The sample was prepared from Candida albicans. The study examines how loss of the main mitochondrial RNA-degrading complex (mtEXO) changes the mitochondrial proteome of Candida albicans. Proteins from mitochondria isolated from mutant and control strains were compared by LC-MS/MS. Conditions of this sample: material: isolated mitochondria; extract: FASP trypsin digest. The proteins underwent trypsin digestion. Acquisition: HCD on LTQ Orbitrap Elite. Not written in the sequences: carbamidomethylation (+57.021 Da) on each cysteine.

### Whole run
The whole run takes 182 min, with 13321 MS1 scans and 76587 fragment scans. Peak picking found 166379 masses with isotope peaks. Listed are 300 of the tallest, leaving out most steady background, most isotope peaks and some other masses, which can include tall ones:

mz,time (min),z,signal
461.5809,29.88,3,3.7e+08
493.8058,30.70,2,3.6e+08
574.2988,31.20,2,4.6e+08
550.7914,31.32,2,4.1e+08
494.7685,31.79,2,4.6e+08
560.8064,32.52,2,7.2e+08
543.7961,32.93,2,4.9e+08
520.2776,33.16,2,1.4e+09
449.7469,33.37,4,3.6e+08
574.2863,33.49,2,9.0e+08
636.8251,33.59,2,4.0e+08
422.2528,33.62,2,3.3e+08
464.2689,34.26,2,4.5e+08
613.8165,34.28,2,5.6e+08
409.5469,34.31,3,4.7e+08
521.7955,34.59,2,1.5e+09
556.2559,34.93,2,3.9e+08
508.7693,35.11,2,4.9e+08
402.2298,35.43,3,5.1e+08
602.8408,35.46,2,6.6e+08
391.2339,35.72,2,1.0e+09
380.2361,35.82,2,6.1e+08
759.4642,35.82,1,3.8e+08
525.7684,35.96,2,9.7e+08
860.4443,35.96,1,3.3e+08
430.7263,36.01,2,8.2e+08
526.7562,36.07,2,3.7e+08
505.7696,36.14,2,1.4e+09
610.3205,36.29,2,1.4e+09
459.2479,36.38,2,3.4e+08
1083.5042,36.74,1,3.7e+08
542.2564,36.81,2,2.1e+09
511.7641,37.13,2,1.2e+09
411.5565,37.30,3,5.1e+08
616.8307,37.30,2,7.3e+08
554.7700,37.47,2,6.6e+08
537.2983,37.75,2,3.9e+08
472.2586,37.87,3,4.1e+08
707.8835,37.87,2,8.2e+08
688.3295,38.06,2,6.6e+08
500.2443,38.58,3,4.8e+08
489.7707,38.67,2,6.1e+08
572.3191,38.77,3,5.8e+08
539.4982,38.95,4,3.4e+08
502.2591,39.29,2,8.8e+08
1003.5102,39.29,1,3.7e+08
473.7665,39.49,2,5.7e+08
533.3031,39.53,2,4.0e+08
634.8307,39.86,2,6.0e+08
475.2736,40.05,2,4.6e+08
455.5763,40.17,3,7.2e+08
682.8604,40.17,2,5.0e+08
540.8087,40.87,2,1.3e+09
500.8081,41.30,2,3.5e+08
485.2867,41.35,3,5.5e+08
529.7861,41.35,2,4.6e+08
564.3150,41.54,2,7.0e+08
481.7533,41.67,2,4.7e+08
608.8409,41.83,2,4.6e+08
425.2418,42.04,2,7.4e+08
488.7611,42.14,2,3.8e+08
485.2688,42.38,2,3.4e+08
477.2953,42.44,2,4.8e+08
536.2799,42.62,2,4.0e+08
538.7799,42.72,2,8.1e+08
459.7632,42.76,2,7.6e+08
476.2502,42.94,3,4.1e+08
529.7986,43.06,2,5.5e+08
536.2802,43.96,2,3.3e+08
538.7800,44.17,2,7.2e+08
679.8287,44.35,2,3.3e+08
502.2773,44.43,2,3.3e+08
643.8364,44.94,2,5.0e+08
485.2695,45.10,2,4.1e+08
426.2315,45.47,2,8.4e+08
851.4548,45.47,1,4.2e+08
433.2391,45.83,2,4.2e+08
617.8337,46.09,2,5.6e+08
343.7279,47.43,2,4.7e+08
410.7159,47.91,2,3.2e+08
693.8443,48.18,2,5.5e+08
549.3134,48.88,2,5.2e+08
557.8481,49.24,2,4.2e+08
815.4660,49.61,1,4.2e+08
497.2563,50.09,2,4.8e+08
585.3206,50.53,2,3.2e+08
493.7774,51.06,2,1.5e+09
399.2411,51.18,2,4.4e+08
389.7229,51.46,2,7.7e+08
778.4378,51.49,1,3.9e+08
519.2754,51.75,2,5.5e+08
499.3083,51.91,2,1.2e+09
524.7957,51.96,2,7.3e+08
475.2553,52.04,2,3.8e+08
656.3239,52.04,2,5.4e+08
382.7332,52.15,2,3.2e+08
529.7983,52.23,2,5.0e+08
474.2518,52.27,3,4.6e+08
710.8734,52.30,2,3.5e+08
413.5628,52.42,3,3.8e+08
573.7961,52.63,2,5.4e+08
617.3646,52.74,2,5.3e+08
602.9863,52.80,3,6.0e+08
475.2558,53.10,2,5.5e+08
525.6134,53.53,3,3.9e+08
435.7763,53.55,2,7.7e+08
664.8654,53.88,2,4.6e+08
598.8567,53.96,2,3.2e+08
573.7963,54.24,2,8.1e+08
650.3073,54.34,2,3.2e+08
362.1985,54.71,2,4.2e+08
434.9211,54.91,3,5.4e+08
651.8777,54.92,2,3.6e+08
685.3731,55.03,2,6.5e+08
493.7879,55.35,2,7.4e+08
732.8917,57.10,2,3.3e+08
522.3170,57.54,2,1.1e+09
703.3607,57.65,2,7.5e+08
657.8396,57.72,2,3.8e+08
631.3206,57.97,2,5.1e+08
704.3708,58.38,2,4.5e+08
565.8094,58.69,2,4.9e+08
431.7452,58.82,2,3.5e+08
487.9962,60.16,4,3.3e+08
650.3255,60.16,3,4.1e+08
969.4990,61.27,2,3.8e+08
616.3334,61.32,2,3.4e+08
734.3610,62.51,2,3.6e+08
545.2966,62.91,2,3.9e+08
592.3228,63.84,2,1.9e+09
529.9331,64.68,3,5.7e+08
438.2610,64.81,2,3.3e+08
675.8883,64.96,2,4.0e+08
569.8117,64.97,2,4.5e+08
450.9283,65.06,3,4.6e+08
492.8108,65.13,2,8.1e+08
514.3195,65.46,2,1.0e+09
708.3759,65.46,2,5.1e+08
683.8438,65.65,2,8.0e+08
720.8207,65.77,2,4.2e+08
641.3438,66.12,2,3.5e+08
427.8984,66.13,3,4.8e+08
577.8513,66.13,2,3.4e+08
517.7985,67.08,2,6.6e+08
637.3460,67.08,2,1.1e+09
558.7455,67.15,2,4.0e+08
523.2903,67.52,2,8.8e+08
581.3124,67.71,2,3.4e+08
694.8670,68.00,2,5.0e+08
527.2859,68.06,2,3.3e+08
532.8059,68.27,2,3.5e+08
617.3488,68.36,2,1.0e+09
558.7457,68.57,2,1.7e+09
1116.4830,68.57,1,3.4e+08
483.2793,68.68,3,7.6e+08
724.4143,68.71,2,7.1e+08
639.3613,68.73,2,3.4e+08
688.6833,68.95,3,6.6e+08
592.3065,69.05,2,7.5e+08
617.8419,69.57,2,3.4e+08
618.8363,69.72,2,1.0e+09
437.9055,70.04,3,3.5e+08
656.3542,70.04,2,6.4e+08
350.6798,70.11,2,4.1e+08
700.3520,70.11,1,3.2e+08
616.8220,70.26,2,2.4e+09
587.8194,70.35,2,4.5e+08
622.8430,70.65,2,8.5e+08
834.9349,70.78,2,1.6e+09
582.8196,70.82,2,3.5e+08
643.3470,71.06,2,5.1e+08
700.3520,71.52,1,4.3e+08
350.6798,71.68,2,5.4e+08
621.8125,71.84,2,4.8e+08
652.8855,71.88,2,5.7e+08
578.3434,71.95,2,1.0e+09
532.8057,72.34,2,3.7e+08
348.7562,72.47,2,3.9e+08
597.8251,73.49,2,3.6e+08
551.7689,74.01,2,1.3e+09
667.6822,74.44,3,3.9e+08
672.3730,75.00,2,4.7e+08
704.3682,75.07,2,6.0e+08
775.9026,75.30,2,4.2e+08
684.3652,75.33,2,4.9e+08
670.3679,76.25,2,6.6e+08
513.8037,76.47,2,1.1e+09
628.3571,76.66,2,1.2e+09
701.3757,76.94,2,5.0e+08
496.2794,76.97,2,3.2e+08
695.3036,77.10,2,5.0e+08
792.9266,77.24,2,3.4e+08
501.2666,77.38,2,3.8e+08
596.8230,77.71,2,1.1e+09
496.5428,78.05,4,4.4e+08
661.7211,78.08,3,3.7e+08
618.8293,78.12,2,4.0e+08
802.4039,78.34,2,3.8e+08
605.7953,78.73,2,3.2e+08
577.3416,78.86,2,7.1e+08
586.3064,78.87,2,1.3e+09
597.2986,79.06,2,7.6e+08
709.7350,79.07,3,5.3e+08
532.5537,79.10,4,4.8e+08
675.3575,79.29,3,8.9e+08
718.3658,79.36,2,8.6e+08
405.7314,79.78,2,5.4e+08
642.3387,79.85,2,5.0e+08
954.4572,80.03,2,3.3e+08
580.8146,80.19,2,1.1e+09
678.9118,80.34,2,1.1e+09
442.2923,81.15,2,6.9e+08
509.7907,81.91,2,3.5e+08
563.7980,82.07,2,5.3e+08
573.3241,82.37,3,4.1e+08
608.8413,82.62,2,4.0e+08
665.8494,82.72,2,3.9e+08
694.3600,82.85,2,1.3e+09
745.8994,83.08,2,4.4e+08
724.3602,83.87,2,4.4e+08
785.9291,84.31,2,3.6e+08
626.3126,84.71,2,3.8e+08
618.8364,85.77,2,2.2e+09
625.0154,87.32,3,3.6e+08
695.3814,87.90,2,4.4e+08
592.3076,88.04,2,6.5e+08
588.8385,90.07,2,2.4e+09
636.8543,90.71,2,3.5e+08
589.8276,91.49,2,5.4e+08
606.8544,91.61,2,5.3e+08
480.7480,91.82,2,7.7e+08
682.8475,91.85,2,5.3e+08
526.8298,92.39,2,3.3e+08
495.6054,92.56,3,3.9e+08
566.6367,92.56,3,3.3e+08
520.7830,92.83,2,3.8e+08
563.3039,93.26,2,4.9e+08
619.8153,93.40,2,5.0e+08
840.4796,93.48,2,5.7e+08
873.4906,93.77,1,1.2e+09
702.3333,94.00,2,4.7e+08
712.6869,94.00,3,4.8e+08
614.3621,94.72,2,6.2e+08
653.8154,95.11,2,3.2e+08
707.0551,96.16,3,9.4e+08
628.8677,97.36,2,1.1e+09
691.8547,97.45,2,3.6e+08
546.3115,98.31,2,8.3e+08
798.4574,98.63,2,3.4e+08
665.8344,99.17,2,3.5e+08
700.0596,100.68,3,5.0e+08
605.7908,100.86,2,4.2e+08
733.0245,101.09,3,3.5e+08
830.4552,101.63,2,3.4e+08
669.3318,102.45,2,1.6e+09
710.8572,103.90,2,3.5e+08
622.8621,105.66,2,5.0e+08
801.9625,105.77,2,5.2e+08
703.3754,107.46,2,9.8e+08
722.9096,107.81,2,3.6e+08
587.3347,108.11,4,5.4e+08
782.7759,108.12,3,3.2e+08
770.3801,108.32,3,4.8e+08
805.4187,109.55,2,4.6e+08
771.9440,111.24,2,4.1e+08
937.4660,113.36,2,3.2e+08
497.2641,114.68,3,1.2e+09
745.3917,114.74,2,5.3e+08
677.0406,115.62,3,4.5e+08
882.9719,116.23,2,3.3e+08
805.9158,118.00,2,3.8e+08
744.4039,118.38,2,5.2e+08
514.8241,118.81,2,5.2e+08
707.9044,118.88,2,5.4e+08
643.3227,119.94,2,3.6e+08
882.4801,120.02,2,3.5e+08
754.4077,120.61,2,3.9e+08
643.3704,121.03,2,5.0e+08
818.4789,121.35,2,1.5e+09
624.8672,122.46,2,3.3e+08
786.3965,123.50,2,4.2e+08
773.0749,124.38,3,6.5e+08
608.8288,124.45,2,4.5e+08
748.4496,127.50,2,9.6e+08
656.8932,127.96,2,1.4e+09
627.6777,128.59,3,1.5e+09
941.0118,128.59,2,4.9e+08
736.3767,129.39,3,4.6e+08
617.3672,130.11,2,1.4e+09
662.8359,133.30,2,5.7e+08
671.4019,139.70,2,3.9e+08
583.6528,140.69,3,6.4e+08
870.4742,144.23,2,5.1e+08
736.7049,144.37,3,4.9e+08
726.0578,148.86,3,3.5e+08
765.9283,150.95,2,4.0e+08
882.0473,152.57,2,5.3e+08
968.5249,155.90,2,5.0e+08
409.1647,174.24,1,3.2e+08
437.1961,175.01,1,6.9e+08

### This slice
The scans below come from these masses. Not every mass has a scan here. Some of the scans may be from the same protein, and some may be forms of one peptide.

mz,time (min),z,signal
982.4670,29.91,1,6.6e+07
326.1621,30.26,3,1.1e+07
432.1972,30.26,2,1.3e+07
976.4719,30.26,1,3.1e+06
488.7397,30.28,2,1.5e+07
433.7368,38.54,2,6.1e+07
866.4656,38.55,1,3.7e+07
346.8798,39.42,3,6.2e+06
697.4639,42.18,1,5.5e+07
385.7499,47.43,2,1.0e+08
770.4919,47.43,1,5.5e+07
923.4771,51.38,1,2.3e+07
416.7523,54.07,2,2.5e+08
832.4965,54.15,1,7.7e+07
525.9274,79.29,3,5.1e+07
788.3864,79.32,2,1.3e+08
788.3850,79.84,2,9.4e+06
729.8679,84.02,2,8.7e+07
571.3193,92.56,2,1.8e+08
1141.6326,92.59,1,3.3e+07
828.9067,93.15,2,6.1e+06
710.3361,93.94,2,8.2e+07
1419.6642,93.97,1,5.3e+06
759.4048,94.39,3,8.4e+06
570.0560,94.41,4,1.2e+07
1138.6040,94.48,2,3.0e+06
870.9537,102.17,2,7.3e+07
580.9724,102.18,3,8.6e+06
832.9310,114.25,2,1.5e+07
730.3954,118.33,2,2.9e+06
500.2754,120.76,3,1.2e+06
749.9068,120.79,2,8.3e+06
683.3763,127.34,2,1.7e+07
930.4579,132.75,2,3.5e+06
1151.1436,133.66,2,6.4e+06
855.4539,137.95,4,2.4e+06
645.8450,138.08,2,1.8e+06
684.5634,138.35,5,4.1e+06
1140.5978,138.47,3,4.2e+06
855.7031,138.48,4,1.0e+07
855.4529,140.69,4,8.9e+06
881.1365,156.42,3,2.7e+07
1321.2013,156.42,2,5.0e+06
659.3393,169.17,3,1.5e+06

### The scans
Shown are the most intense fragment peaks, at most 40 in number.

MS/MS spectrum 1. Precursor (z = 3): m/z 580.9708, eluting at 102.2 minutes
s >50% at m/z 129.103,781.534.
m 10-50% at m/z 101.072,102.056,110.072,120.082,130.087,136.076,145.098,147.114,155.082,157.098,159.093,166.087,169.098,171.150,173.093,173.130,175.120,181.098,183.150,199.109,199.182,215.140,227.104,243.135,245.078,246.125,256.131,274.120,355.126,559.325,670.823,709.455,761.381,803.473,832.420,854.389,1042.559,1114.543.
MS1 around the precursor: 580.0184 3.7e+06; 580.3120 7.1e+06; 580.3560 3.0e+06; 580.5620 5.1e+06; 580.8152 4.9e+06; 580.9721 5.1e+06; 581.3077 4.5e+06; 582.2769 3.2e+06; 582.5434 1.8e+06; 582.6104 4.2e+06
Fragment ions:
  175.120 y(1)
  832.420 y(8)
  101.072 immonium Q
  102.056 immonium E
  159.093 immonium W
  761.381 y(7)
  246.125 a(2)
  559.325 y(5)
  1042.559 y(10)
  274.120 b(2)
Best match: SWQPTVPIASDAELAR, 90%
Protein: High-affinity glucose transporter 1 (HGT1, A0A1D8PCL1)

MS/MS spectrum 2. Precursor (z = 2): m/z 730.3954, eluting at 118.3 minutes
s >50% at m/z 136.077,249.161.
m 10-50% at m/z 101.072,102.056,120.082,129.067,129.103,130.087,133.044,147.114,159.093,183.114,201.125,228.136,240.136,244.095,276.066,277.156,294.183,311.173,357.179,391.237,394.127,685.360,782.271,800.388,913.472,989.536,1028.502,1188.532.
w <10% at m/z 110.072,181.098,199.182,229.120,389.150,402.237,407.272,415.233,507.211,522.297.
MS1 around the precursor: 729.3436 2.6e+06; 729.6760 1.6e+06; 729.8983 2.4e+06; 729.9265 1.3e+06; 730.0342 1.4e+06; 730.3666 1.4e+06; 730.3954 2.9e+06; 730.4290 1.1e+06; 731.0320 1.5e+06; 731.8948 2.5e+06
Fragment ions:
  129.103 y(1)-H2O
  120.082 immonium F
  391.237 y(3)
  147.114 y(1)
  294.183 y(2)
  228.136 b(2)
  357.179 b(3)
  130.087 y(1)-NH3
  989.536 y(8)
  277.156 y(2)-NH3
  102.056 immonium E
Best match: INEIEEINLPFK at M+1, 85%
Protein: Alcohol dehydrogenase-like N-terminal domain-containing protein (CAALFM_CR07780WA, A0A1D8PTL3)

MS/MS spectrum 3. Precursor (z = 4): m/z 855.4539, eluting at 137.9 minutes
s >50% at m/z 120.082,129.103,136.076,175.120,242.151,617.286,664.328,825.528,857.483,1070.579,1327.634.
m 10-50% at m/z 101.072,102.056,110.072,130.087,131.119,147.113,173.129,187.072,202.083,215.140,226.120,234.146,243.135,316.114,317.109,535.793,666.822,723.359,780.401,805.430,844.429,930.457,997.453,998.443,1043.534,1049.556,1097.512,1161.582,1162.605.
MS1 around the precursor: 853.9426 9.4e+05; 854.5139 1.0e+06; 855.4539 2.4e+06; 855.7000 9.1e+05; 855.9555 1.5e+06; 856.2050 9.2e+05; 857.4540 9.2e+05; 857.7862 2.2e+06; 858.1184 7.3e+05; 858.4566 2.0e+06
Fragment ions:
  129.103 y(1)-H2O
  242.151 b(2)
  617.286 b(11) 2+
  723.359 b(13) 2+
  110.072 immonium H
  147.113 y(1)
  666.822 b(12) 2+
  844.429 b(15) 2+
  102.056 immonium E
  805.430 y(7)
  101.072 immonium Q
  130.087 y(1)-NH3
  234.146 y(2)
Best match: IQAHGDRENPDVLIEISEIKDQLLLEESSK, 90%
Protein: High-affinity glucose transporter 1 (HGT1, A0A1D8PCL1)

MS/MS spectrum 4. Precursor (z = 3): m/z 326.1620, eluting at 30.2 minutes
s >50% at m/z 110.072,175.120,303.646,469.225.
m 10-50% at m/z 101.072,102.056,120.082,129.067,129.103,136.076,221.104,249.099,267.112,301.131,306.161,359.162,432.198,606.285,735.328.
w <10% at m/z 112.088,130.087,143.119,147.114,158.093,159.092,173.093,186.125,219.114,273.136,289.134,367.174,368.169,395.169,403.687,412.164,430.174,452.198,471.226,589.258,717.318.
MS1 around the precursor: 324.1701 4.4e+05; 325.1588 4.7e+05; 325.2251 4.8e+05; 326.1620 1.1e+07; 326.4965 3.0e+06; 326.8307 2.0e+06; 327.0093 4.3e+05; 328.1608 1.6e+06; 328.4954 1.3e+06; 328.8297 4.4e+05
Fragment ions:
  110.072 immonium H
  469.225 y(3)
  303.646 y(4) 2+
  175.120 y(1)
  606.285 y(4)
  101.072 internal-GA-CO
  102.056 immonium E
  306.161 y(2)
  249.099 internal-EH-H2O
  129.067 internal-GA
  359.162 y(5)-H2O 2+
  136.076 immonium Y
  735.328 y(5)
  267.112 internal-EH
  432.198 y(7) 2+
  301.131 internal-HY
  158.093 y(1)-NH3
  273.136 internal-HY-CO
  368.169 y(5) 2+
  403.687 y(6) 2+
  289.134 y(2)-NH3
  395.169 y(6)-NH3 2+
  717.318 y(5)-H2O
  412.164 internal-EHY-H2O
  452.198 y(3)-NH3
  589.258 y(4)-NH3
  430.174 internal-EHY
  112.088 immonium R-NH3
  143.119 a(2)
Best match: IGAEHYMR, 99%
Protein: High-affinity glucose transporter 1 (HGT1, A0A1D8PCL1)

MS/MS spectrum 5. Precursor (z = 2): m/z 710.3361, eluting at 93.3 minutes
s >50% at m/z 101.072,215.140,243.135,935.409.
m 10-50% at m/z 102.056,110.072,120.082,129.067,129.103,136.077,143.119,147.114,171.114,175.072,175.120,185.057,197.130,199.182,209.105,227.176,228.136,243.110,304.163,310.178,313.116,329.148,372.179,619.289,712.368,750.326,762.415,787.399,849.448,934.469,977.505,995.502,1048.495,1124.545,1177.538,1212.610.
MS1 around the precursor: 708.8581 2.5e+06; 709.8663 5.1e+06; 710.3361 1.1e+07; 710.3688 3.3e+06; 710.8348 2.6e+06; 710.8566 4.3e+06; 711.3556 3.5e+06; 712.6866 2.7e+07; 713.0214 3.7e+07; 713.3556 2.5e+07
Fragment ions:
  243.135 b(2)
  215.140 a(2)
  935.409 y(7)
  101.072 immonium Q
  175.120 y(1)
  372.179 b(3)
  1048.495 y(8)
  1177.538 y(9)
  619.289 y(4)
  750.326 y(5)
  304.163 y(2)
  102.056 immonium E
Best match: LEEIGQMWEER, 99%
Protein: High-affinity glucose transporter 1 (HGT1, A0A1D8PCL1)

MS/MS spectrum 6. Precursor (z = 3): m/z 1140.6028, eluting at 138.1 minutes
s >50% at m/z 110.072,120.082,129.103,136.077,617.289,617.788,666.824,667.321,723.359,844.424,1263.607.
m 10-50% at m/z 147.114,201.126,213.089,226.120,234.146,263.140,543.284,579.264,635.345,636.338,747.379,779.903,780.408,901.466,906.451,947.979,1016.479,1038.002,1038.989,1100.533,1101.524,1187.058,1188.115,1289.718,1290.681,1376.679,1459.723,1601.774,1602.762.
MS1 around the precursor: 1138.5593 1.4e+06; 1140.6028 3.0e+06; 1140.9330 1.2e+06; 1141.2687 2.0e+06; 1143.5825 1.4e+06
Fragment ions:
  723.359 b(13) 2+
  129.103 y(1)-H2O
  844.424 b(15) 2+
  617.788 b(11) 2+ M+1
  667.321 b(12) 2+ M+1
  617.289 b(11) 2+
  666.824 b(12) 2+
  110.072 immonium H
  147.114 y(1)
  1289.718 y(11)
  579.264 y(5)
  1101.524 b(10)-NH3
  780.408 b(14) 2+ M+1
  234.146 y(2)
  779.903 b(14) 2+
  1100.533 b(10)-H2O
  636.338 y(11)-H2O 2+
Best match: IQAHGDRENPDVLIEISEIKDQLLLEESSK at M+1, 85%
Protein: High-affinity glucose transporter 1 (HGT1, A0A1D8PCL1)

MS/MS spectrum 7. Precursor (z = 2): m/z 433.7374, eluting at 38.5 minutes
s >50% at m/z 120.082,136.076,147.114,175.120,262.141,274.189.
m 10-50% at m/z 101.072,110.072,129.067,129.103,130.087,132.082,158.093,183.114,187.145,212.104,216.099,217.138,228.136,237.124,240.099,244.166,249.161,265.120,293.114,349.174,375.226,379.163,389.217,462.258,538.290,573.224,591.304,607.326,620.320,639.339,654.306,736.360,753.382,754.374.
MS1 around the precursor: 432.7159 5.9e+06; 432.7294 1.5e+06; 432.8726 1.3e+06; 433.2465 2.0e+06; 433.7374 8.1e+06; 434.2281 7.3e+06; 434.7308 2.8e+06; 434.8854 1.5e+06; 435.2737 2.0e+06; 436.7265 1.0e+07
Fragment ions:
  136.076 immonium Y
  262.141 y(2)
  147.114 y(1)
  129.103 y(1)-H2O
  753.382 y(6)
  375.226 y(3)
  736.360 y(6)-NH3
  639.339 y(5)
  130.087 y(1)-NH3
  538.290 y(4)
  228.136 b(2)
  379.163 internal-NTY
Best match: INTYLDK, 99%
Protein: High-affinity glucose transporter 1 (HGT1, A0A1D8PCL1)

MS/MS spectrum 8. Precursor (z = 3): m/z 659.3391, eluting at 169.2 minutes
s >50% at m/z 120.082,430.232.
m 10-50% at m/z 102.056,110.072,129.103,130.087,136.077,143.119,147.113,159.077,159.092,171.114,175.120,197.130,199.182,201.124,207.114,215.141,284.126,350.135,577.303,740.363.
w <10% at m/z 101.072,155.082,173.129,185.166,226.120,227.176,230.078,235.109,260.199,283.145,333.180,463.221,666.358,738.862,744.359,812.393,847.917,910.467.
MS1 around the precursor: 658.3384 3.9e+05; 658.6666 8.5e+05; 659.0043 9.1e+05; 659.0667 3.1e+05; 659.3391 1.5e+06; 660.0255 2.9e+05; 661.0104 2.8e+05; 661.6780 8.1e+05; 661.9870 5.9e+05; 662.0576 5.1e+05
Fragment ions:
  120.082 immonium F
  430.232 y(4)
  136.077 immonium Y
  129.103 y(1)-H2O
  147.113 y(1)
  199.182 a(2)
  102.056 immonium E
  143.119 internal-GL-CO
  740.363 y(6)
  350.135 internal-SFD
  171.114 internal-GL
  284.126 internal-PGE
  130.087 y(1)-NH3
  201.124 internal-IS
  577.303 y(5)
  207.114 internal-SF-CO
  227.176 b(2)
  235.109 internal-SF
  230.078 internal-ND
  173.129 internal-IS-CO
  333.180 y(3)
  463.221 internal-ISFD
  155.082 internal-PG
  910.467 y(8)
Best match: IISFDLFNDGLYFPGEK at M+1, 90%
Protein: Alcohol dehydrogenase-like N-terminal domain-containing protein (CAALFM_CR07780WA, A0A1D8PTL3)

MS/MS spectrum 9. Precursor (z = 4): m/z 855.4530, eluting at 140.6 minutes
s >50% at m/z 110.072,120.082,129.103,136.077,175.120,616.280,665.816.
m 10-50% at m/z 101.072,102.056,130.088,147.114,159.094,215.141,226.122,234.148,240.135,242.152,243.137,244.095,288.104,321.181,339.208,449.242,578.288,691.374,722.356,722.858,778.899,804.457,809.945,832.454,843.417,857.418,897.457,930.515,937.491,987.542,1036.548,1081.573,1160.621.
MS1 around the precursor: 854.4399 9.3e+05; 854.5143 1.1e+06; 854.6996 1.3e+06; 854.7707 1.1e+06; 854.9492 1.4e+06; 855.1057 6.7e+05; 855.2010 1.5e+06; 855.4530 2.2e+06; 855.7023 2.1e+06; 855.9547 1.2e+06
The same precursor as scan 3, but 3 min later. Recurring here: scan 3's b(2), y(1) and y(2).
Fragment ions:
  129.103 y(1)-H2O
  110.072 immonium H
  147.114 y(1)
  987.542 y(17) 2+
  242.152 b(2)
  321.181 y(3)
  101.072 immonium Q
  102.056 immonium E
  130.088 y(1)-NH3
  809.945 y(14) 2+
  234.148 y(2)
Best match: IQAHGDRENPDVLIEISEIKDQLLLEESSK, 60%
Protein: High-affinity glucose transporter 1 (HGT1, A0A1D8PCL1), if the peptide is right

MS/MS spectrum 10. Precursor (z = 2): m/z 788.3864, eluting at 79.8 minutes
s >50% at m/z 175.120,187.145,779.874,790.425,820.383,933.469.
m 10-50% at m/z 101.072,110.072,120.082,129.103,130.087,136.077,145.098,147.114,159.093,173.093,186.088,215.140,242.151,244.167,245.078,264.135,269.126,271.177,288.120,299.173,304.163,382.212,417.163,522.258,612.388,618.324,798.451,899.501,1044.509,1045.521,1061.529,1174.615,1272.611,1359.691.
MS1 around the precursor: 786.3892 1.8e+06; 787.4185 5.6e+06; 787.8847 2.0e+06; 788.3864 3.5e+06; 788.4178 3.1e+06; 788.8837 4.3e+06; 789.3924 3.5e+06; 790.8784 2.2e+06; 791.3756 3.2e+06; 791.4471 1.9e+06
Fragment ions:
  129.103 y(1)-H2O
  147.114 y(1)
  1045.521 y(9)
  101.072 immonium Q
  130.087 y(1)-NH3
  173.093 b(2)
  145.098 a(2)
  417.163 b(4)
  288.120 b(3)
Best match: TADEIEEANQVDIK at M+1, 80%
Protein: Cytochrome b-c1 complex subunit Rieske, mitochondrial (RIP1, A0A1D8PJX3), if the peptide is right
Likely also present: TIGGALQISDNSELR, 2+, precursor 787.41. Ions: y(1) 175.120, b(2) 215.140, y(5) 618.324, y(7) 820.383, y(8) 933.469, y(9) 1061.529, y(10) 1174.615, y(13) 1359.691

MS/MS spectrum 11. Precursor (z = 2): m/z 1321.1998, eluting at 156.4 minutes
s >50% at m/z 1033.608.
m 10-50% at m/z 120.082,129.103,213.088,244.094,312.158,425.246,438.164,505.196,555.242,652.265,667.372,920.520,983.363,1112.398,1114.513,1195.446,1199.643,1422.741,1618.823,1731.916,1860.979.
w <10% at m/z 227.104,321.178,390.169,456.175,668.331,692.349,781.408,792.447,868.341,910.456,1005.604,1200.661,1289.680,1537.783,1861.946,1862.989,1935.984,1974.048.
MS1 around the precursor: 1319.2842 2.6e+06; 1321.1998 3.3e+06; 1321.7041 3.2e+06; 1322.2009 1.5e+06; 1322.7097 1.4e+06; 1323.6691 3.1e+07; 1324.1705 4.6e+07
Fragment ions:
  312.158 internal-PDV
  1199.643 y(21) 2+
  1618.823 y(14)
  129.103 y(1)-H2O
  1860.979 y(16)
  1731.916 y(15)
  555.242 b(5)
  438.164 b(4)-H2O
  244.094 b(2)
  668.331 b(6)
  910.456 b(8)
  1289.680 y(11)
  321.178 y(3)
  456.175 b(4)
  781.408 b(7)
  1974.048 y(17)
  692.349 y(6)
Best match: ENPDVLIEISEIKDQLLLEESSK, 90%
Protein: High-affinity glucose transporter 1 (HGT1, A0A1D8PCL1)

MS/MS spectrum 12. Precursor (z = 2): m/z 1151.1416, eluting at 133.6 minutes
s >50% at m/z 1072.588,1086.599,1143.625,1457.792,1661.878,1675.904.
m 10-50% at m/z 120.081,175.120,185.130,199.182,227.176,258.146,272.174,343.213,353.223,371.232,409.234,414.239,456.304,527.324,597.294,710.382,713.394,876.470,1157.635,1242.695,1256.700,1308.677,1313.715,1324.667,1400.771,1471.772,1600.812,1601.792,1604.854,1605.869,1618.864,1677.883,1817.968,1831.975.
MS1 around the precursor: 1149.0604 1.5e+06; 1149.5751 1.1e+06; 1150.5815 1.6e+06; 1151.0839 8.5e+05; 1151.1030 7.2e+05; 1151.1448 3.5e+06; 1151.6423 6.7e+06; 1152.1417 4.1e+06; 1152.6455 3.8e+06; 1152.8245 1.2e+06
Fragment ions:
  1072.588 y(10)
  1661.878 y(17)
  1143.625 y(11)
  1457.792 y(15)
  1817.968 y(19)
  272.174 y(2)
  199.182 a(2)
  175.120 y(1)
  1242.695 y(12)
  258.146 internal-ISG
  876.470 y(8)
  371.232 b(4)
  227.176 b(2)
  713.394 y(7)
  1605.869 y(16) M+1
  120.081 immonium F
  1604.854 y(16)
  353.223 b(4)-H2O
  1400.771 y(14)
  343.213 y(3)
  185.130 internal-LA
Best match: IISGIGVGFGSAVAPVYGAELAPR, 99%
Protein: High-affinity glucose transporter 1 (HGT1, A0A1D8PCL1)

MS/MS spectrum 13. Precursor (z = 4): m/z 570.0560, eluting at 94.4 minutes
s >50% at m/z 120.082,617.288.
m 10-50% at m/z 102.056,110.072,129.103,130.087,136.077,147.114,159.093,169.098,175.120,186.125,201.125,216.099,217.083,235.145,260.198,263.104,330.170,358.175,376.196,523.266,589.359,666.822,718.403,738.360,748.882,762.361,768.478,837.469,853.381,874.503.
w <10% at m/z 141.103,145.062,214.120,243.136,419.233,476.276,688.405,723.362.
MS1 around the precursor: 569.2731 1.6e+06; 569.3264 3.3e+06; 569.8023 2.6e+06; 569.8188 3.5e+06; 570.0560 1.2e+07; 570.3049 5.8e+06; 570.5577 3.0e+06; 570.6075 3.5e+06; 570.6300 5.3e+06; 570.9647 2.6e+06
Fragment ions:
  617.288 b(11) 2+
  666.822 b(12) 2+
  129.103 y(1)-H2O
  110.072 immonium H
  147.114 y(1)
  102.056 immonium E
  718.403 y(6)
  130.087 y(1)-NH3
  330.170 internal-EIS
  260.198 y(2)
  589.359 y(5)
  476.276 y(4)
  723.362 b(13) 2+
Best match: IQAHGDRENPDVLIEISEIK at M+1, 90%
Protein: High-affinity glucose transporter 1 (HGT1, A0A1D8PCL1)

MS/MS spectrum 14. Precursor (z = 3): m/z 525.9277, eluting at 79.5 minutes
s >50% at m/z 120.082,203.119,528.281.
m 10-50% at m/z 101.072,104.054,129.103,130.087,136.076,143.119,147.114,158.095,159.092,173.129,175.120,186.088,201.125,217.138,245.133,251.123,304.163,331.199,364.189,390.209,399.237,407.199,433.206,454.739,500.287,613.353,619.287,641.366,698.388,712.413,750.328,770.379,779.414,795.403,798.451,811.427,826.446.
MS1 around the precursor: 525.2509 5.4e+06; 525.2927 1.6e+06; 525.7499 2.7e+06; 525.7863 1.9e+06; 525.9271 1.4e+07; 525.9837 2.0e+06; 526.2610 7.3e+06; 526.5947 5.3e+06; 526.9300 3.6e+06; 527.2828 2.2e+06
Compared with scan 5, the neutral mass is about 156.10 Da heavier. The peaks in common include that scan's y(1), y(2), y(4) and y(5). Moved by the same mass: that scan's b(2) to 399.237 (b(3) here), b(3) to 528.281 (b(4) here).
Fragment ions:
  528.281 b(4)
  619.287 y(4)
  104.054 immonium M
  175.120 y(1)
  750.328 y(5)
  159.092 immonium W
  304.163 y(2)
  433.206 y(3)
  826.446 b(7)
  698.388 b(6)
  641.366 b(5)
  500.287 a(4)
  101.072 immonium Q
  399.237 b(3)
  158.095 y(1)-NH3
  798.451 a(7)
Best match: RLEEIGQMWEER, 99%
Protein: High-affinity glucose transporter 1 (HGT1, A0A1D8PCL1)

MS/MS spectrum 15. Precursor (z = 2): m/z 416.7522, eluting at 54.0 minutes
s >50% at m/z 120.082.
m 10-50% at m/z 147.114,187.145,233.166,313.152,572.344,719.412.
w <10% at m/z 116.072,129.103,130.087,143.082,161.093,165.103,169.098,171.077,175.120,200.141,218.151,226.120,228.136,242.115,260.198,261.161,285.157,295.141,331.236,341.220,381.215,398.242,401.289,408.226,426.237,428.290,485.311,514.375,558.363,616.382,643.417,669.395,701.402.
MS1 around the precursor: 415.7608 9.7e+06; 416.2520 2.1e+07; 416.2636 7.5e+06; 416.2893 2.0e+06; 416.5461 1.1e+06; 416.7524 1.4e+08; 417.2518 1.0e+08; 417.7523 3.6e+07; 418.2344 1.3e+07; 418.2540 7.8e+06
Fragment ions:
  120.082 immonium F
  572.344 y(6)
  233.166 a(2)
  719.412 y(7)
  313.152 internal-SGPA
  147.114 y(1)
  129.103 y(1)-H2O
  428.290 y(4)
  242.115 internal-SGP
  260.198 y(2)
  485.311 y(5)
  331.236 y(3)
  130.087 y(1)-NH3
  261.161 b(2)
  169.098 internal-PA
  226.120 internal-GPA
  701.402 y(7)-H2O
Best match: IFSGPALK, 99%
Protein: High-affinity glucose transporter 1 (HGT1, A0A1D8PCL1)

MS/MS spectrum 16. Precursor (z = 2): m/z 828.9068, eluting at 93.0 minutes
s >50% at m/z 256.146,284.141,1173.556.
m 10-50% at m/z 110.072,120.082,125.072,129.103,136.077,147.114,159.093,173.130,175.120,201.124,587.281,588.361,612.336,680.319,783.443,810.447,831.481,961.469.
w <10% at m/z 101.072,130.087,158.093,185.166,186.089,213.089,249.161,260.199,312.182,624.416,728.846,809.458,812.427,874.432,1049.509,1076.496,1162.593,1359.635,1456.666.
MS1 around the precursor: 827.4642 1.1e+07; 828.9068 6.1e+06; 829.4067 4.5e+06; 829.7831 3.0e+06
Fragment ions:
  1173.556 y(11)
  175.120 y(1)
  587.281 y(11) 2+
  173.130 a(2)
  961.469 y(9)
  159.093 immonium W
  680.319 y(12) 2+
  201.124 b(2)
  158.093 y(1)-NH3
  874.432 y(8)
  1076.496 y(10)
  728.846 y(13) 2+
  1456.666 y(13)
  1359.635 y(12)
Best match: SIPWPDSGNDSVNIR, 99%
Protein: High-affinity glucose transporter 1 (HGT1, A0A1D8PCL1)

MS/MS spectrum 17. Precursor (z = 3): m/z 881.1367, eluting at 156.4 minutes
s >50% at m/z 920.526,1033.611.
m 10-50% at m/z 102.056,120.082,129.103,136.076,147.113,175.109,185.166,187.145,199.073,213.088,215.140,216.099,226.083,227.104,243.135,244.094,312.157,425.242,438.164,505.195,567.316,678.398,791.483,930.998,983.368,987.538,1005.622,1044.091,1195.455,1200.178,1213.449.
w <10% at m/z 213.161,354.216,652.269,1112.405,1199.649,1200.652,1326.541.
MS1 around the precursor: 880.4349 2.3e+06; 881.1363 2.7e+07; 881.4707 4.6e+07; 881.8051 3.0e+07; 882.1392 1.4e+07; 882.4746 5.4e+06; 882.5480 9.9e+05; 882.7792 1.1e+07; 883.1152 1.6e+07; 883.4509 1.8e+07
Fragment ions:
  102.056 a(1)
  216.099 a(2)
  129.103 y(1)-H2O
  226.083 b(2)-H2O
  244.094 b(2)
  1044.091 y(18) 2+
  987.538 y(17) 2+
  930.998 y(16) 2+
  438.164 b(4)-H2O
  147.113 y(1)
  1199.649 y(21) 2+
Best match: ENPDVLIEISEIKDQLLLEESSK, 60%
Protein: High-affinity glucose transporter 1 (HGT1, A0A1D8PCL1), if the peptide is right

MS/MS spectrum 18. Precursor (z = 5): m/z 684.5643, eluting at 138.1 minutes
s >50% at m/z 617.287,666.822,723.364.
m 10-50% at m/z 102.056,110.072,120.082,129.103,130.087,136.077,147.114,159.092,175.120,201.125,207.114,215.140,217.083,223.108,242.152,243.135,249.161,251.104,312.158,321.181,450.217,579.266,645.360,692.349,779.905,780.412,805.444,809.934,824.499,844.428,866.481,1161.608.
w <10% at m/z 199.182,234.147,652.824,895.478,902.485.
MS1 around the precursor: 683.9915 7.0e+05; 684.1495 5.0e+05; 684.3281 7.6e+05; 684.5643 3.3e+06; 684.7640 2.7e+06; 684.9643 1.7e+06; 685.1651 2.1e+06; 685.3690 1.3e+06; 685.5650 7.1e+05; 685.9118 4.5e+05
The same neutral mass as scan 3, in a different charge state and at about the same time. Shared peaks include scan 3's b(2), b(11) 2+, b(12) 2+, b(13) 2+, b(15) 2+, y(1), y(2) and y(7).
Fragment ions:
  666.822 b(12) 2+
  617.287 b(11) 2+
  723.364 b(13) 2+
  129.103 y(1)-H2O
  692.349 y(6)
  579.266 y(5)
  809.934 y(14) 2+
  102.056 immonium E
  844.428 b(15) 2+
  147.114 y(1)
  243.135 internal-IE
  805.444 y(7)
  215.140 internal-IE-CO
  242.152 b(2)
  110.072 immonium H
  780.412 b(14) 2+ M+1
  1161.608 y(10)
  779.905 b(14) 2+
  321.181 y(3)
  217.083 internal-SE
  866.481 y(15) 2+
  645.360 y(11) 2+
  450.217 y(4)
  312.158 internal-PDV
  201.125 internal-IS
  130.087 y(1)-NH3
  234.147 y(2)
Best match: IQAHGDRENPDVLIEISEIKDQLLLEESSK, 99%
Protein: High-affinity glucose transporter 1 (HGT1, A0A1D8PCL1)

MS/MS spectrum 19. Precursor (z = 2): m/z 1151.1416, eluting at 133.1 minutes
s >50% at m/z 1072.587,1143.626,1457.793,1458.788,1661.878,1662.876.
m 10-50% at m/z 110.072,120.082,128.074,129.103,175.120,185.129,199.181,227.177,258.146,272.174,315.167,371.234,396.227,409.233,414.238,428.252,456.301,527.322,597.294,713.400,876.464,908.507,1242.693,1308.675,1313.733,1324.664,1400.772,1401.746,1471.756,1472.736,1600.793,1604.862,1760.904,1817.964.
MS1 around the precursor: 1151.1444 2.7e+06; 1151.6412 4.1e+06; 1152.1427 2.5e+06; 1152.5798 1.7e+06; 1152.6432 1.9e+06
Same precursor as scan 12. The peaks in common include scan 12's y(10), y(11), y(12), y(14), y(15), y(16), y(17) and y(19).
Fragment ions:
  1072.587 y(10)
  1662.876 y(17) M+1
  1143.626 y(11)
  1661.878 y(17)
  1458.788 y(15) M+1
  1457.793 y(15)
  1242.693 y(12)
  1817.964 y(19)
  175.120 y(1)
  371.234 b(4)
  1313.733 y(13)
  272.174 y(2)
  199.181 a(2)
  1604.862 y(16)
  315.167 internal-SGIG
  120.082 immonium F
  713.400 y(7)
  1400.772 y(14)
  876.464 y(8)
  258.146 internal-ISG
  227.177 b(2)
  456.301 y(4)
Best match: IISGIGVGFGSAVAPVYGAELAPR, 99%
Protein: High-affinity glucose transporter 1 (HGT1, A0A1D8PCL1)
Likely also present: ALIDTSVEYGVEDVVIGMPHR, 2+, precursor 1150.58. Ions: b(2) 185.129, y(3) 409.233, y(5) 597.294, y(12) 1308.675, y(13) 1471.756, y(14) 1600.793, b(17) 1760.904

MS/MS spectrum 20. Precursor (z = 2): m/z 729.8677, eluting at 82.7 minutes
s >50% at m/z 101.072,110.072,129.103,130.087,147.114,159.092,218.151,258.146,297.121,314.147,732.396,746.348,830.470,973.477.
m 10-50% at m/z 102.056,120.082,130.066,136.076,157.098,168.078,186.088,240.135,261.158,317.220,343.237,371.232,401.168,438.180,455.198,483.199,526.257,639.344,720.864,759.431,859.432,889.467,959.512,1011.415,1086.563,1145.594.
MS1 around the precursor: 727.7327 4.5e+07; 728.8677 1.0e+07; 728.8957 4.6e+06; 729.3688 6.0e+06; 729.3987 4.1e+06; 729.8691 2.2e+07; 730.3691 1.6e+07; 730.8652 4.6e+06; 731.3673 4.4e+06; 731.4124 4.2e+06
Fragment ions:
  129.103 y(1)-H2O
  147.114 y(1)
  101.072 a(1)
  159.092 immonium W
  297.121 b(3)-NH3
  218.151 y(2)
  830.470 y(8)
  130.087 y(1)-NH3
  314.147 b(3)
  317.220 y(3)
  186.088 b(2)
  959.512 y(9)
  102.056 immonium E
  1145.594 y(10)
  759.431 y(7)
  720.864 precursor-H2O 2+
  1011.415 b(9)-H2O
  483.199 b(4)-NH3
  401.168 internal-EAAE
  168.078 b(2)-H2O
Best match: QGQWEAAEEIVAK, 99%
Protein: High-affinity glucose transporter 1 (HGT1, A0A1D8PCL1)

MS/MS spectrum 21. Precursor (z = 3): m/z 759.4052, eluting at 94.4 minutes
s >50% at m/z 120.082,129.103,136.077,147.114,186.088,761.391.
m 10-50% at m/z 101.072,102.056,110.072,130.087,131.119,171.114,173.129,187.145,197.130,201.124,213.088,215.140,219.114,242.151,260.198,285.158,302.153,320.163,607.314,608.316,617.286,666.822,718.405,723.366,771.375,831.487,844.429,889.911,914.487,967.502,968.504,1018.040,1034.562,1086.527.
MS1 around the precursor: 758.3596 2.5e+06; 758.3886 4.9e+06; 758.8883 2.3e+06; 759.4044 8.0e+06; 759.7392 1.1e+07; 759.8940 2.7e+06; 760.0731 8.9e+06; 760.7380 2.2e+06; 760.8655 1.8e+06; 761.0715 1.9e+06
Against scan 18, the neutral mass is about 1142.59 Da lighter. Shared peaks include scan 18's b(2), b(11) 2+, b(12) 2+, b(13) 2+, b(15) 2+ and y(1).
Fragment ions:
  147.114 y(1)
  129.103 y(1)-H2O
  110.072 immonium H
  130.087 y(1)-NH3
  242.151 b(2)
  260.198 y(2)
  617.286 b(11) 2+
  666.822 b(12) 2+
  723.366 b(13) 2+
  101.072 immonium Q
  102.056 immonium E
  1018.040 y(18) 2+
  844.429 b(15) 2+
  831.487 y(7)
  718.405 y(6)
Best match: IQAHGDRENPDVLIEISEIK, 90%
Protein: High-affinity glucose transporter 1 (HGT1, A0A1D8PCL1)

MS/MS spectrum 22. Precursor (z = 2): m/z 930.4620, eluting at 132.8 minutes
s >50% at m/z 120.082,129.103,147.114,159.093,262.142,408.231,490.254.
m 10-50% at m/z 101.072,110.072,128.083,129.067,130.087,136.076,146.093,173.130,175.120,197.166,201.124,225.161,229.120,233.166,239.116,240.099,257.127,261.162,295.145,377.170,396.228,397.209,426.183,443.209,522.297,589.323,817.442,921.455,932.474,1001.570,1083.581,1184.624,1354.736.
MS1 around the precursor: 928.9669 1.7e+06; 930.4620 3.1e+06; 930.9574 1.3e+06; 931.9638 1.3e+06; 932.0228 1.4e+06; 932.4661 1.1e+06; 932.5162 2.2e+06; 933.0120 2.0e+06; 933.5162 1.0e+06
Fragment ions:
  159.093 immonium W
  490.254 y(4)
  262.142 y(2)
  147.114 y(1)
  129.103 y(1)-H2O
  257.127 b(2)
  377.170 y(3)
  239.116 b(2)-H2O
  240.099 b(2)-NH3
  1001.570 y(9)
  817.442 y(7)
  101.072 a(1)
  201.124 internal-LD-CO
  130.087 y(1)-NH3
  426.183 b(3)-NH3
  921.455 precursor-H2O 2+
  589.323 y(5)
  229.120 internal-LD
  443.209 b(3)
Best match: QQWCQQALDLVLDDK, 90%
Protein: Alcohol dehydrogenase-like N-terminal domain-containing protein (CAALFM_CR07780WA, A0A1D8PTL3)

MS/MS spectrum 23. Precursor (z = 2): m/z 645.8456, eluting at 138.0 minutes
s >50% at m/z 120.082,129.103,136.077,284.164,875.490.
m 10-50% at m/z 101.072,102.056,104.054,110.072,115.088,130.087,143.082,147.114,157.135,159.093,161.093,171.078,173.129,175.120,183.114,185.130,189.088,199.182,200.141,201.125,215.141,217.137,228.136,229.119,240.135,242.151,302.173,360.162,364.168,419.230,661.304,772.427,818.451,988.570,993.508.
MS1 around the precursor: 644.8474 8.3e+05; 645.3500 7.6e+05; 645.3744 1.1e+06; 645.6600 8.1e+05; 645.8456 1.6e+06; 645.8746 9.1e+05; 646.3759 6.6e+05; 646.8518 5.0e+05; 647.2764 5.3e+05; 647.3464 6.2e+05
Fragment ions:
  129.103 y(1)-H2O
  104.054 immonium M
  147.114 y(1)
  201.125 a(2)
  229.119 b(2)
  818.451 y(7)
  364.168 y(3)
  130.087 y(1)-NH3
  360.162 b(3)
Best match: LDMIIDLIGCK, 99%
Protein: Alcohol dehydrogenase-like N-terminal domain-containing protein (CAALFM_CR07780WA, A0A1D8PTL3)
Likely also present: TSLITEILNSAK, 2+, precursor 645.38. Ions: b(2) 189.088, b(3) 302.173, y(4) 419.230, y(8) 875.490, y(9) 988.570

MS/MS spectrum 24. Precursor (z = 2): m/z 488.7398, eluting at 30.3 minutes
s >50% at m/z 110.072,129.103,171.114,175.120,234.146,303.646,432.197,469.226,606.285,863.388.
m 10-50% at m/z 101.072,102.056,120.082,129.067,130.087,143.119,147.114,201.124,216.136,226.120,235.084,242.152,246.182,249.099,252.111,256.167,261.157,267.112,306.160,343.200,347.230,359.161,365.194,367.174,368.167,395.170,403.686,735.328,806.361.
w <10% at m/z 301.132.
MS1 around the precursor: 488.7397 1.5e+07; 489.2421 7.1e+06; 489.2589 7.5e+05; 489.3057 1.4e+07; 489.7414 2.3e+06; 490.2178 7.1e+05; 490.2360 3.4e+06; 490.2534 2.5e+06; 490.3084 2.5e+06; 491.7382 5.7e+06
The same neutral mass as scan 4, at another charge and at about the same time. Shared peaks include that scan's y(2), y(3), y(4), y(4) 2+, y(5), y(5) 2+, y(6) 2+ and y(7) 2+.
Fragment ions:
  863.388 y(7)
  110.072 immonium H
  432.197 y(7) 2+
  606.285 y(4)
  469.226 y(3)
  171.114 b(2)
  175.120 y(1)
  303.646 y(4) 2+
  735.328 y(5)
  359.161 y(5)-H2O 2+
  806.361 y(6)
  306.160 y(2)
  102.056 immonium E
  143.119 a(2)
  129.067 internal-GA
  403.686 y(6) 2+
  242.152 b(3)
  101.072 internal-GA-CO
  395.170 y(6)-NH3 2+
  267.112 internal-EH
  249.099 internal-EH-H2O
  368.167 y(5) 2+
  301.132 internal-HY
Best match: IGAEHYMR, 99%
Protein: High-affinity glucose transporter 1 (HGT1, A0A1D8PCL1)

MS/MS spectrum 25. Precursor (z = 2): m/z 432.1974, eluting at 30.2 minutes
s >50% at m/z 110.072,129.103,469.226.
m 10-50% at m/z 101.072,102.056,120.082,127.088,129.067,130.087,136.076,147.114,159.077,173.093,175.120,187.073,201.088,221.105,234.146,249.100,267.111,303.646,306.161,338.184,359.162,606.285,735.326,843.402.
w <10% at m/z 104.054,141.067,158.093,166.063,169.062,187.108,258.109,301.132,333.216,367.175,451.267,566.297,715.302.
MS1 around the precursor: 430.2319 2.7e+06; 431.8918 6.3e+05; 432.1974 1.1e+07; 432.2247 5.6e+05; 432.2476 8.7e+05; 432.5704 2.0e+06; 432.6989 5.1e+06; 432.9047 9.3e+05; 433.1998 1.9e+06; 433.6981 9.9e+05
Relative to scan 4, the neutral mass is about 113.08 Da lighter. The two peak together, so the shorter may have broken off the longer in the ion source. The peaks in common include that scan's y(1), y(2), y(3), y(4), y(4) 2+ and y(5).
Fragment ions:
  110.072 immonium H
  469.226 y(3)
  102.056 immonium E
  175.120 y(1)
  303.646 y(4) 2+
  101.072 a(2)
  606.285 y(4)
  306.161 y(2)
  129.067 b(2)
  136.076 immonium Y
  249.100 internal-EH-H2O
  359.162 y(5)-H2O 2+
  735.326 y(5)
  173.093 internal-AE-CO
  201.088 internal-AE
  267.111 internal-EH
  158.093 y(1)-NH3
  258.109 b(3)
  104.054 immonium M
  301.132 internal-HY
Best match: GAEHYMR, 98%
Protein: High-affinity glucose transporter 1 (HGT1, A0A1D8PCL1)

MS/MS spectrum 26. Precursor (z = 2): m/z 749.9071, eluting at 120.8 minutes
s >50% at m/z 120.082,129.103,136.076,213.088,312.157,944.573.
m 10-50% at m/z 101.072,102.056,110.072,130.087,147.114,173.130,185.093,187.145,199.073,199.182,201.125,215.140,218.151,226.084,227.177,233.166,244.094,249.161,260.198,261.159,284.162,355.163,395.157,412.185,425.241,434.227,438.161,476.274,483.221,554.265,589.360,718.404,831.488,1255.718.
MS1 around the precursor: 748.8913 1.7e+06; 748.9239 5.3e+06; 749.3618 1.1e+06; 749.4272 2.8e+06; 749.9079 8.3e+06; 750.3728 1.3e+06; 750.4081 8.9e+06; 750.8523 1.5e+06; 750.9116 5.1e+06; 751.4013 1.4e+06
Against scan 21, this peptide measures about 777.39 Da lighter. Recurring here: scan 21's y(1), y(2), y(6) and y(7).
Fragment ions:
  312.157 internal-PDV
  944.573 y(8)
  129.103 y(1)-H2O
  831.488 y(7)
  147.114 y(1)
  718.404 y(6)
  226.084 b(2)-H2O
  425.241 internal-PDVL
  244.094 b(2)
  476.274 y(4)
  1255.718 y(11)
  102.056 a(1)
  130.087 y(1)-NH3
  260.198 y(2)
  438.161 b(4)-H2O
  589.360 y(5)
Best match: ENPDVLIEISEIK, 99%
Protein: High-affinity glucose transporter 1 (HGT1, A0A1D8PCL1)

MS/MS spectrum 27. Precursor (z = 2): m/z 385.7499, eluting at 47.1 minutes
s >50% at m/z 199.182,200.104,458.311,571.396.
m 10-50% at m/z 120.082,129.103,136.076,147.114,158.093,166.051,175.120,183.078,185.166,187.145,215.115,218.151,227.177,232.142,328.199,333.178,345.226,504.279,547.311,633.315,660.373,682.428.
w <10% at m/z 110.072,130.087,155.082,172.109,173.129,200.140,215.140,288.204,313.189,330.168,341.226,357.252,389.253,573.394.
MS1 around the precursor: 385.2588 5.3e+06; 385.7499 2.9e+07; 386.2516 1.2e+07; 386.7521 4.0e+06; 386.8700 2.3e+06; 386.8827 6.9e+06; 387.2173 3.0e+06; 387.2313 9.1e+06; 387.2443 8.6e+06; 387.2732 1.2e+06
Fragment ions:
  571.396 y(5)
  200.104 b(2)
  458.311 y(4)
  199.182 internal-LI-CO
  183.078 b(2)-NH3
  345.226 y(3)
  175.120 y(1)
  227.177 internal-LI
  682.428 y(6)-NH3
  232.142 y(2)
  328.199 y(3)-NH3
  215.115 y(2)-NH3
  158.093 y(1)-NH3
  313.189 b(3)
  172.109 a(2)
Best match: AQLIIGR, 99%
Protein: High-affinity glucose transporter 1 (HGT1, A0A1D8PCL1)

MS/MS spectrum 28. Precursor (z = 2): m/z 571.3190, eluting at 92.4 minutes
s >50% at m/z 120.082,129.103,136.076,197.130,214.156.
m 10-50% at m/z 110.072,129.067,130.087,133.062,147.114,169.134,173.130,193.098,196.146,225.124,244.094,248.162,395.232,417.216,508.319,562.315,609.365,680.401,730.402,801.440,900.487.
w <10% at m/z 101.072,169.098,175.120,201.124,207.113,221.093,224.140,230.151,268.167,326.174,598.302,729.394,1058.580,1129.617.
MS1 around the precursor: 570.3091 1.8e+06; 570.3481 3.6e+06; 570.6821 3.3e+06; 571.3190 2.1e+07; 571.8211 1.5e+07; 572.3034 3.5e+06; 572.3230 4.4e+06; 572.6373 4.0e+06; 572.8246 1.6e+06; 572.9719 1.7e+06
Fragment ions:
  136.076 immonium Y
  120.082 immonium F
  214.156 a(2)
  129.103 y(1)-H2O
  193.098 internal-GY-CO
  248.162 y(2)
  147.114 y(1)
  680.401 y(6)
  900.487 y(8)
  395.232 y(3)
  130.087 y(1)-NH3
  609.365 y(5)
  562.315 precursor-H2O 2+
  225.124 b(2)-NH3
  508.319 y(4)
  224.140 b(2)-H2O
  101.072 a(1)
  230.151 y(2)-H2O
  221.093 internal-GY
  729.394 b(7)-H2O
Best match: QIGYATLFTK, 99%
Protein: High-affinity glucose transporter 1 (HGT1, A0A1D8PCL1)
Likely also present: DQAASIAGSIAAAHYIR, 3+, precursor 572.30. Ions: y(1) 175.120, b(2) 244.094, y(6) 730.402, y(7) 801.440, y(10) 1058.580, y(11) 1129.617

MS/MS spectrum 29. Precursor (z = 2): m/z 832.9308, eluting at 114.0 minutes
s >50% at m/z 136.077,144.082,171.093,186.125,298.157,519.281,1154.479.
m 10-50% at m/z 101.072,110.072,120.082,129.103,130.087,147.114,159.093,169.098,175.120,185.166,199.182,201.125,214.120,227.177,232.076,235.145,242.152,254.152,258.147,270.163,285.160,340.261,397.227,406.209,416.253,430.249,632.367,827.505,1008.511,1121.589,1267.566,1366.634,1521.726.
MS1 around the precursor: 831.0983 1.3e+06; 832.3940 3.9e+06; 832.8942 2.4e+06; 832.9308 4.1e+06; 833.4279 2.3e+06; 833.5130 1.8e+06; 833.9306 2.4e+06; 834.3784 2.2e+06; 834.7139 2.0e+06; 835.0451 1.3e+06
Fragment ions:
  519.281 y(5)
  186.125 a(2)
  120.082 immonium F
  214.120 b(2)
  129.103 y(1)-H2O
  147.114 y(1)
  130.087 y(1)-NH3
  1121.589 y(10)
  1008.511 y(9)
  285.160 b(3)
  632.367 y(6)
Best match: NVACVLNFDLPTSSK, 90%
Protein: ATP-dependent RNA helicase DBP9 (DBP9, Q5A4P9)

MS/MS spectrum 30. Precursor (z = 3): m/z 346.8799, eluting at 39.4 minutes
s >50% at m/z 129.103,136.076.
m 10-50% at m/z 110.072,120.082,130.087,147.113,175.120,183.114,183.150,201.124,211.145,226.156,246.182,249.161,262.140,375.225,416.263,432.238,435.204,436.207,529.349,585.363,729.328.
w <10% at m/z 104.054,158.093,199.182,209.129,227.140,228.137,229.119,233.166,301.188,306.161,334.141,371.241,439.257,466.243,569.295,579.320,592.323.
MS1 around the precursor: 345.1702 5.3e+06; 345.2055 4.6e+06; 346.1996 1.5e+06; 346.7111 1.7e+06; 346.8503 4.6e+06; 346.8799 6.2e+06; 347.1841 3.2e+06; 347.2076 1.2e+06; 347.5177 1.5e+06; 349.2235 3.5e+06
Fragment ions:
  129.103 y(1)-H2O
  147.113 y(1)
  585.363 y(5)
  130.087 y(1)-NH3
  262.140 y(2)
  375.225 y(3)
  201.124 a(2)
  229.119 b(2)
Best match: IDPKPIIDK, 99%
Protein: Alcohol dehydrogenase-like N-terminal domain-containing protein (CAALFM_CR07780WA, A0A1D8PTL3)

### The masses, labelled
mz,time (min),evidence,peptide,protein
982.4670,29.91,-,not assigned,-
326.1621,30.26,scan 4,IGAEHYMR,HGT1
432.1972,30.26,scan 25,GAEHYMR,HGT1
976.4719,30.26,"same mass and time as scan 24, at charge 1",IGAEHYMR,HGT1
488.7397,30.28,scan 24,IGAEHYMR,HGT1
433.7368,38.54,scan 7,INTYLDK,HGT1
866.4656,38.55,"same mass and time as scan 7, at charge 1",INTYLDK,HGT1
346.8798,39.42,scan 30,IDPKPIIDK,Alcohol dehydrogenase-like N-terminal domain-containing protein (A0A1D8PTL3)
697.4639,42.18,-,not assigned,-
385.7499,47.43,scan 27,AQLIIGR,HGT1
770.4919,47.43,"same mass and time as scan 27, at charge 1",AQLIIGR,HGT1
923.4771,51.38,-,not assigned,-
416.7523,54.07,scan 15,IFSGPALK,HGT1
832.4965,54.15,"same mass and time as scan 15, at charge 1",IFSGPALK,HGT1
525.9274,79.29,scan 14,RLEEIGQMWEER,HGT1
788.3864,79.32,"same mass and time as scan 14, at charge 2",RLEEIGQMWEER,HGT1
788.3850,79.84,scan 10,TADEIEEANQVDIK at M+1 (uncertain),"RIP1, if the peptide is right"
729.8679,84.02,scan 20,QGQWEAAEEIVAK,HGT1
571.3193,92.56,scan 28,QIGYATLFTK,HGT1
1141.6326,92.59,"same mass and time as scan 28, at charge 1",QIGYATLFTK,HGT1
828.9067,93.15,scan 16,SIPWPDSGNDSVNIR,HGT1
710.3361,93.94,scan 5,LEEIGQMWEER,HGT1
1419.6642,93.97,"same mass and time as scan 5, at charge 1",LEEIGQMWEER,HGT1
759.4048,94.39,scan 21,IQAHGDRENPDVLIEISEIK,HGT1
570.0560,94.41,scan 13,IQAHGDRENPDVLIEISEIK at M+1,HGT1
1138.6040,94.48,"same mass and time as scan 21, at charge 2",IQAHGDRENPDVLIEISEIK,HGT1
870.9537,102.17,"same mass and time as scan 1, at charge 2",SWQPTVPIASDAELAR,HGT1
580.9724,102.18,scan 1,SWQPTVPIASDAELAR,HGT1
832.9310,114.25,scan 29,NVACVLNFDLPTSSK,DBP9
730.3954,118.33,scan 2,INEIEEINLPFK at M+1,Alcohol dehydrogenase-like N-terminal domain-containing protein (A0A1D8PTL3)
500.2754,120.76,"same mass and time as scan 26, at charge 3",ENPDVLIEISEIK,HGT1
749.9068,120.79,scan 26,ENPDVLIEISEIK,HGT1
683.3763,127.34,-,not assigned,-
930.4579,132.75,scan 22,QQWCQQALDLVLDDK,Alcohol dehydrogenase-like N-terminal domain-containing protein (A0A1D8PTL3)
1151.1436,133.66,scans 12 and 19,IISGIGVGFGSAVAPVYGAELAPR,HGT1
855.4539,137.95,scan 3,IQAHGDRENPDVLIEISEIKDQLLLEESSK,HGT1
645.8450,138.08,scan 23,LDMIIDLIGCK,Alcohol dehydrogenase-like N-terminal domain-containing protein (A0A1D8PTL3)
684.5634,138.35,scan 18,IQAHGDRENPDVLIEISEIKDQLLLEESSK,HGT1
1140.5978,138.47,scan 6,IQAHGDRENPDVLIEISEIKDQLLLEESSK at M+1,HGT1
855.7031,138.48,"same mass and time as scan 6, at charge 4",IQAHGDRENPDVLIEISEIKDQLLLEESSK at M+1,HGT1
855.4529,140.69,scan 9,IQAHGDRENPDVLIEISEIKDQLLLEESSK (uncertain),"HGT1, if the peptide is right"
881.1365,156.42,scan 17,ENPDVLIEISEIKDQLLLEESSK (uncertain),"HGT1, if the peptide is right"
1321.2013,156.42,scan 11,ENPDVLIEISEIKDQLLLEESSK,HGT1
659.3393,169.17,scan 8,IISFDLFNDGLYFPGEK at M+1,Alcohol dehydrogenase-like N-terminal domain-containing protein (A0A1D8PTL3)

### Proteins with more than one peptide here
- Scans 1, 3, 4, 5, 6, 7, 11, 12, 13, 14, 15, 16, 18, 19, 20, 21, 24, 25, 26, 27 and 28: 16 peptides of High-affinity glucose transporter 1 (HGT1, A0A1D8PCL1). These scans cover residues 8-22, 54-61, 123-153, 221-273, 368-382, 486-497 and 505-520 of its 545 residues. Scans 9 and 17 may belong here too.
- Scans 2, 8, 22, 23 and 30: 5 peptides of Alcohol dehydrogenase-like N-terminal domain-containing protein (CAALFM_CR07780WA, A0A1D8PTL3). These scans cover residues 82-90, 384-400, 445-455, 465-476 and 565-579 of its 612 residues.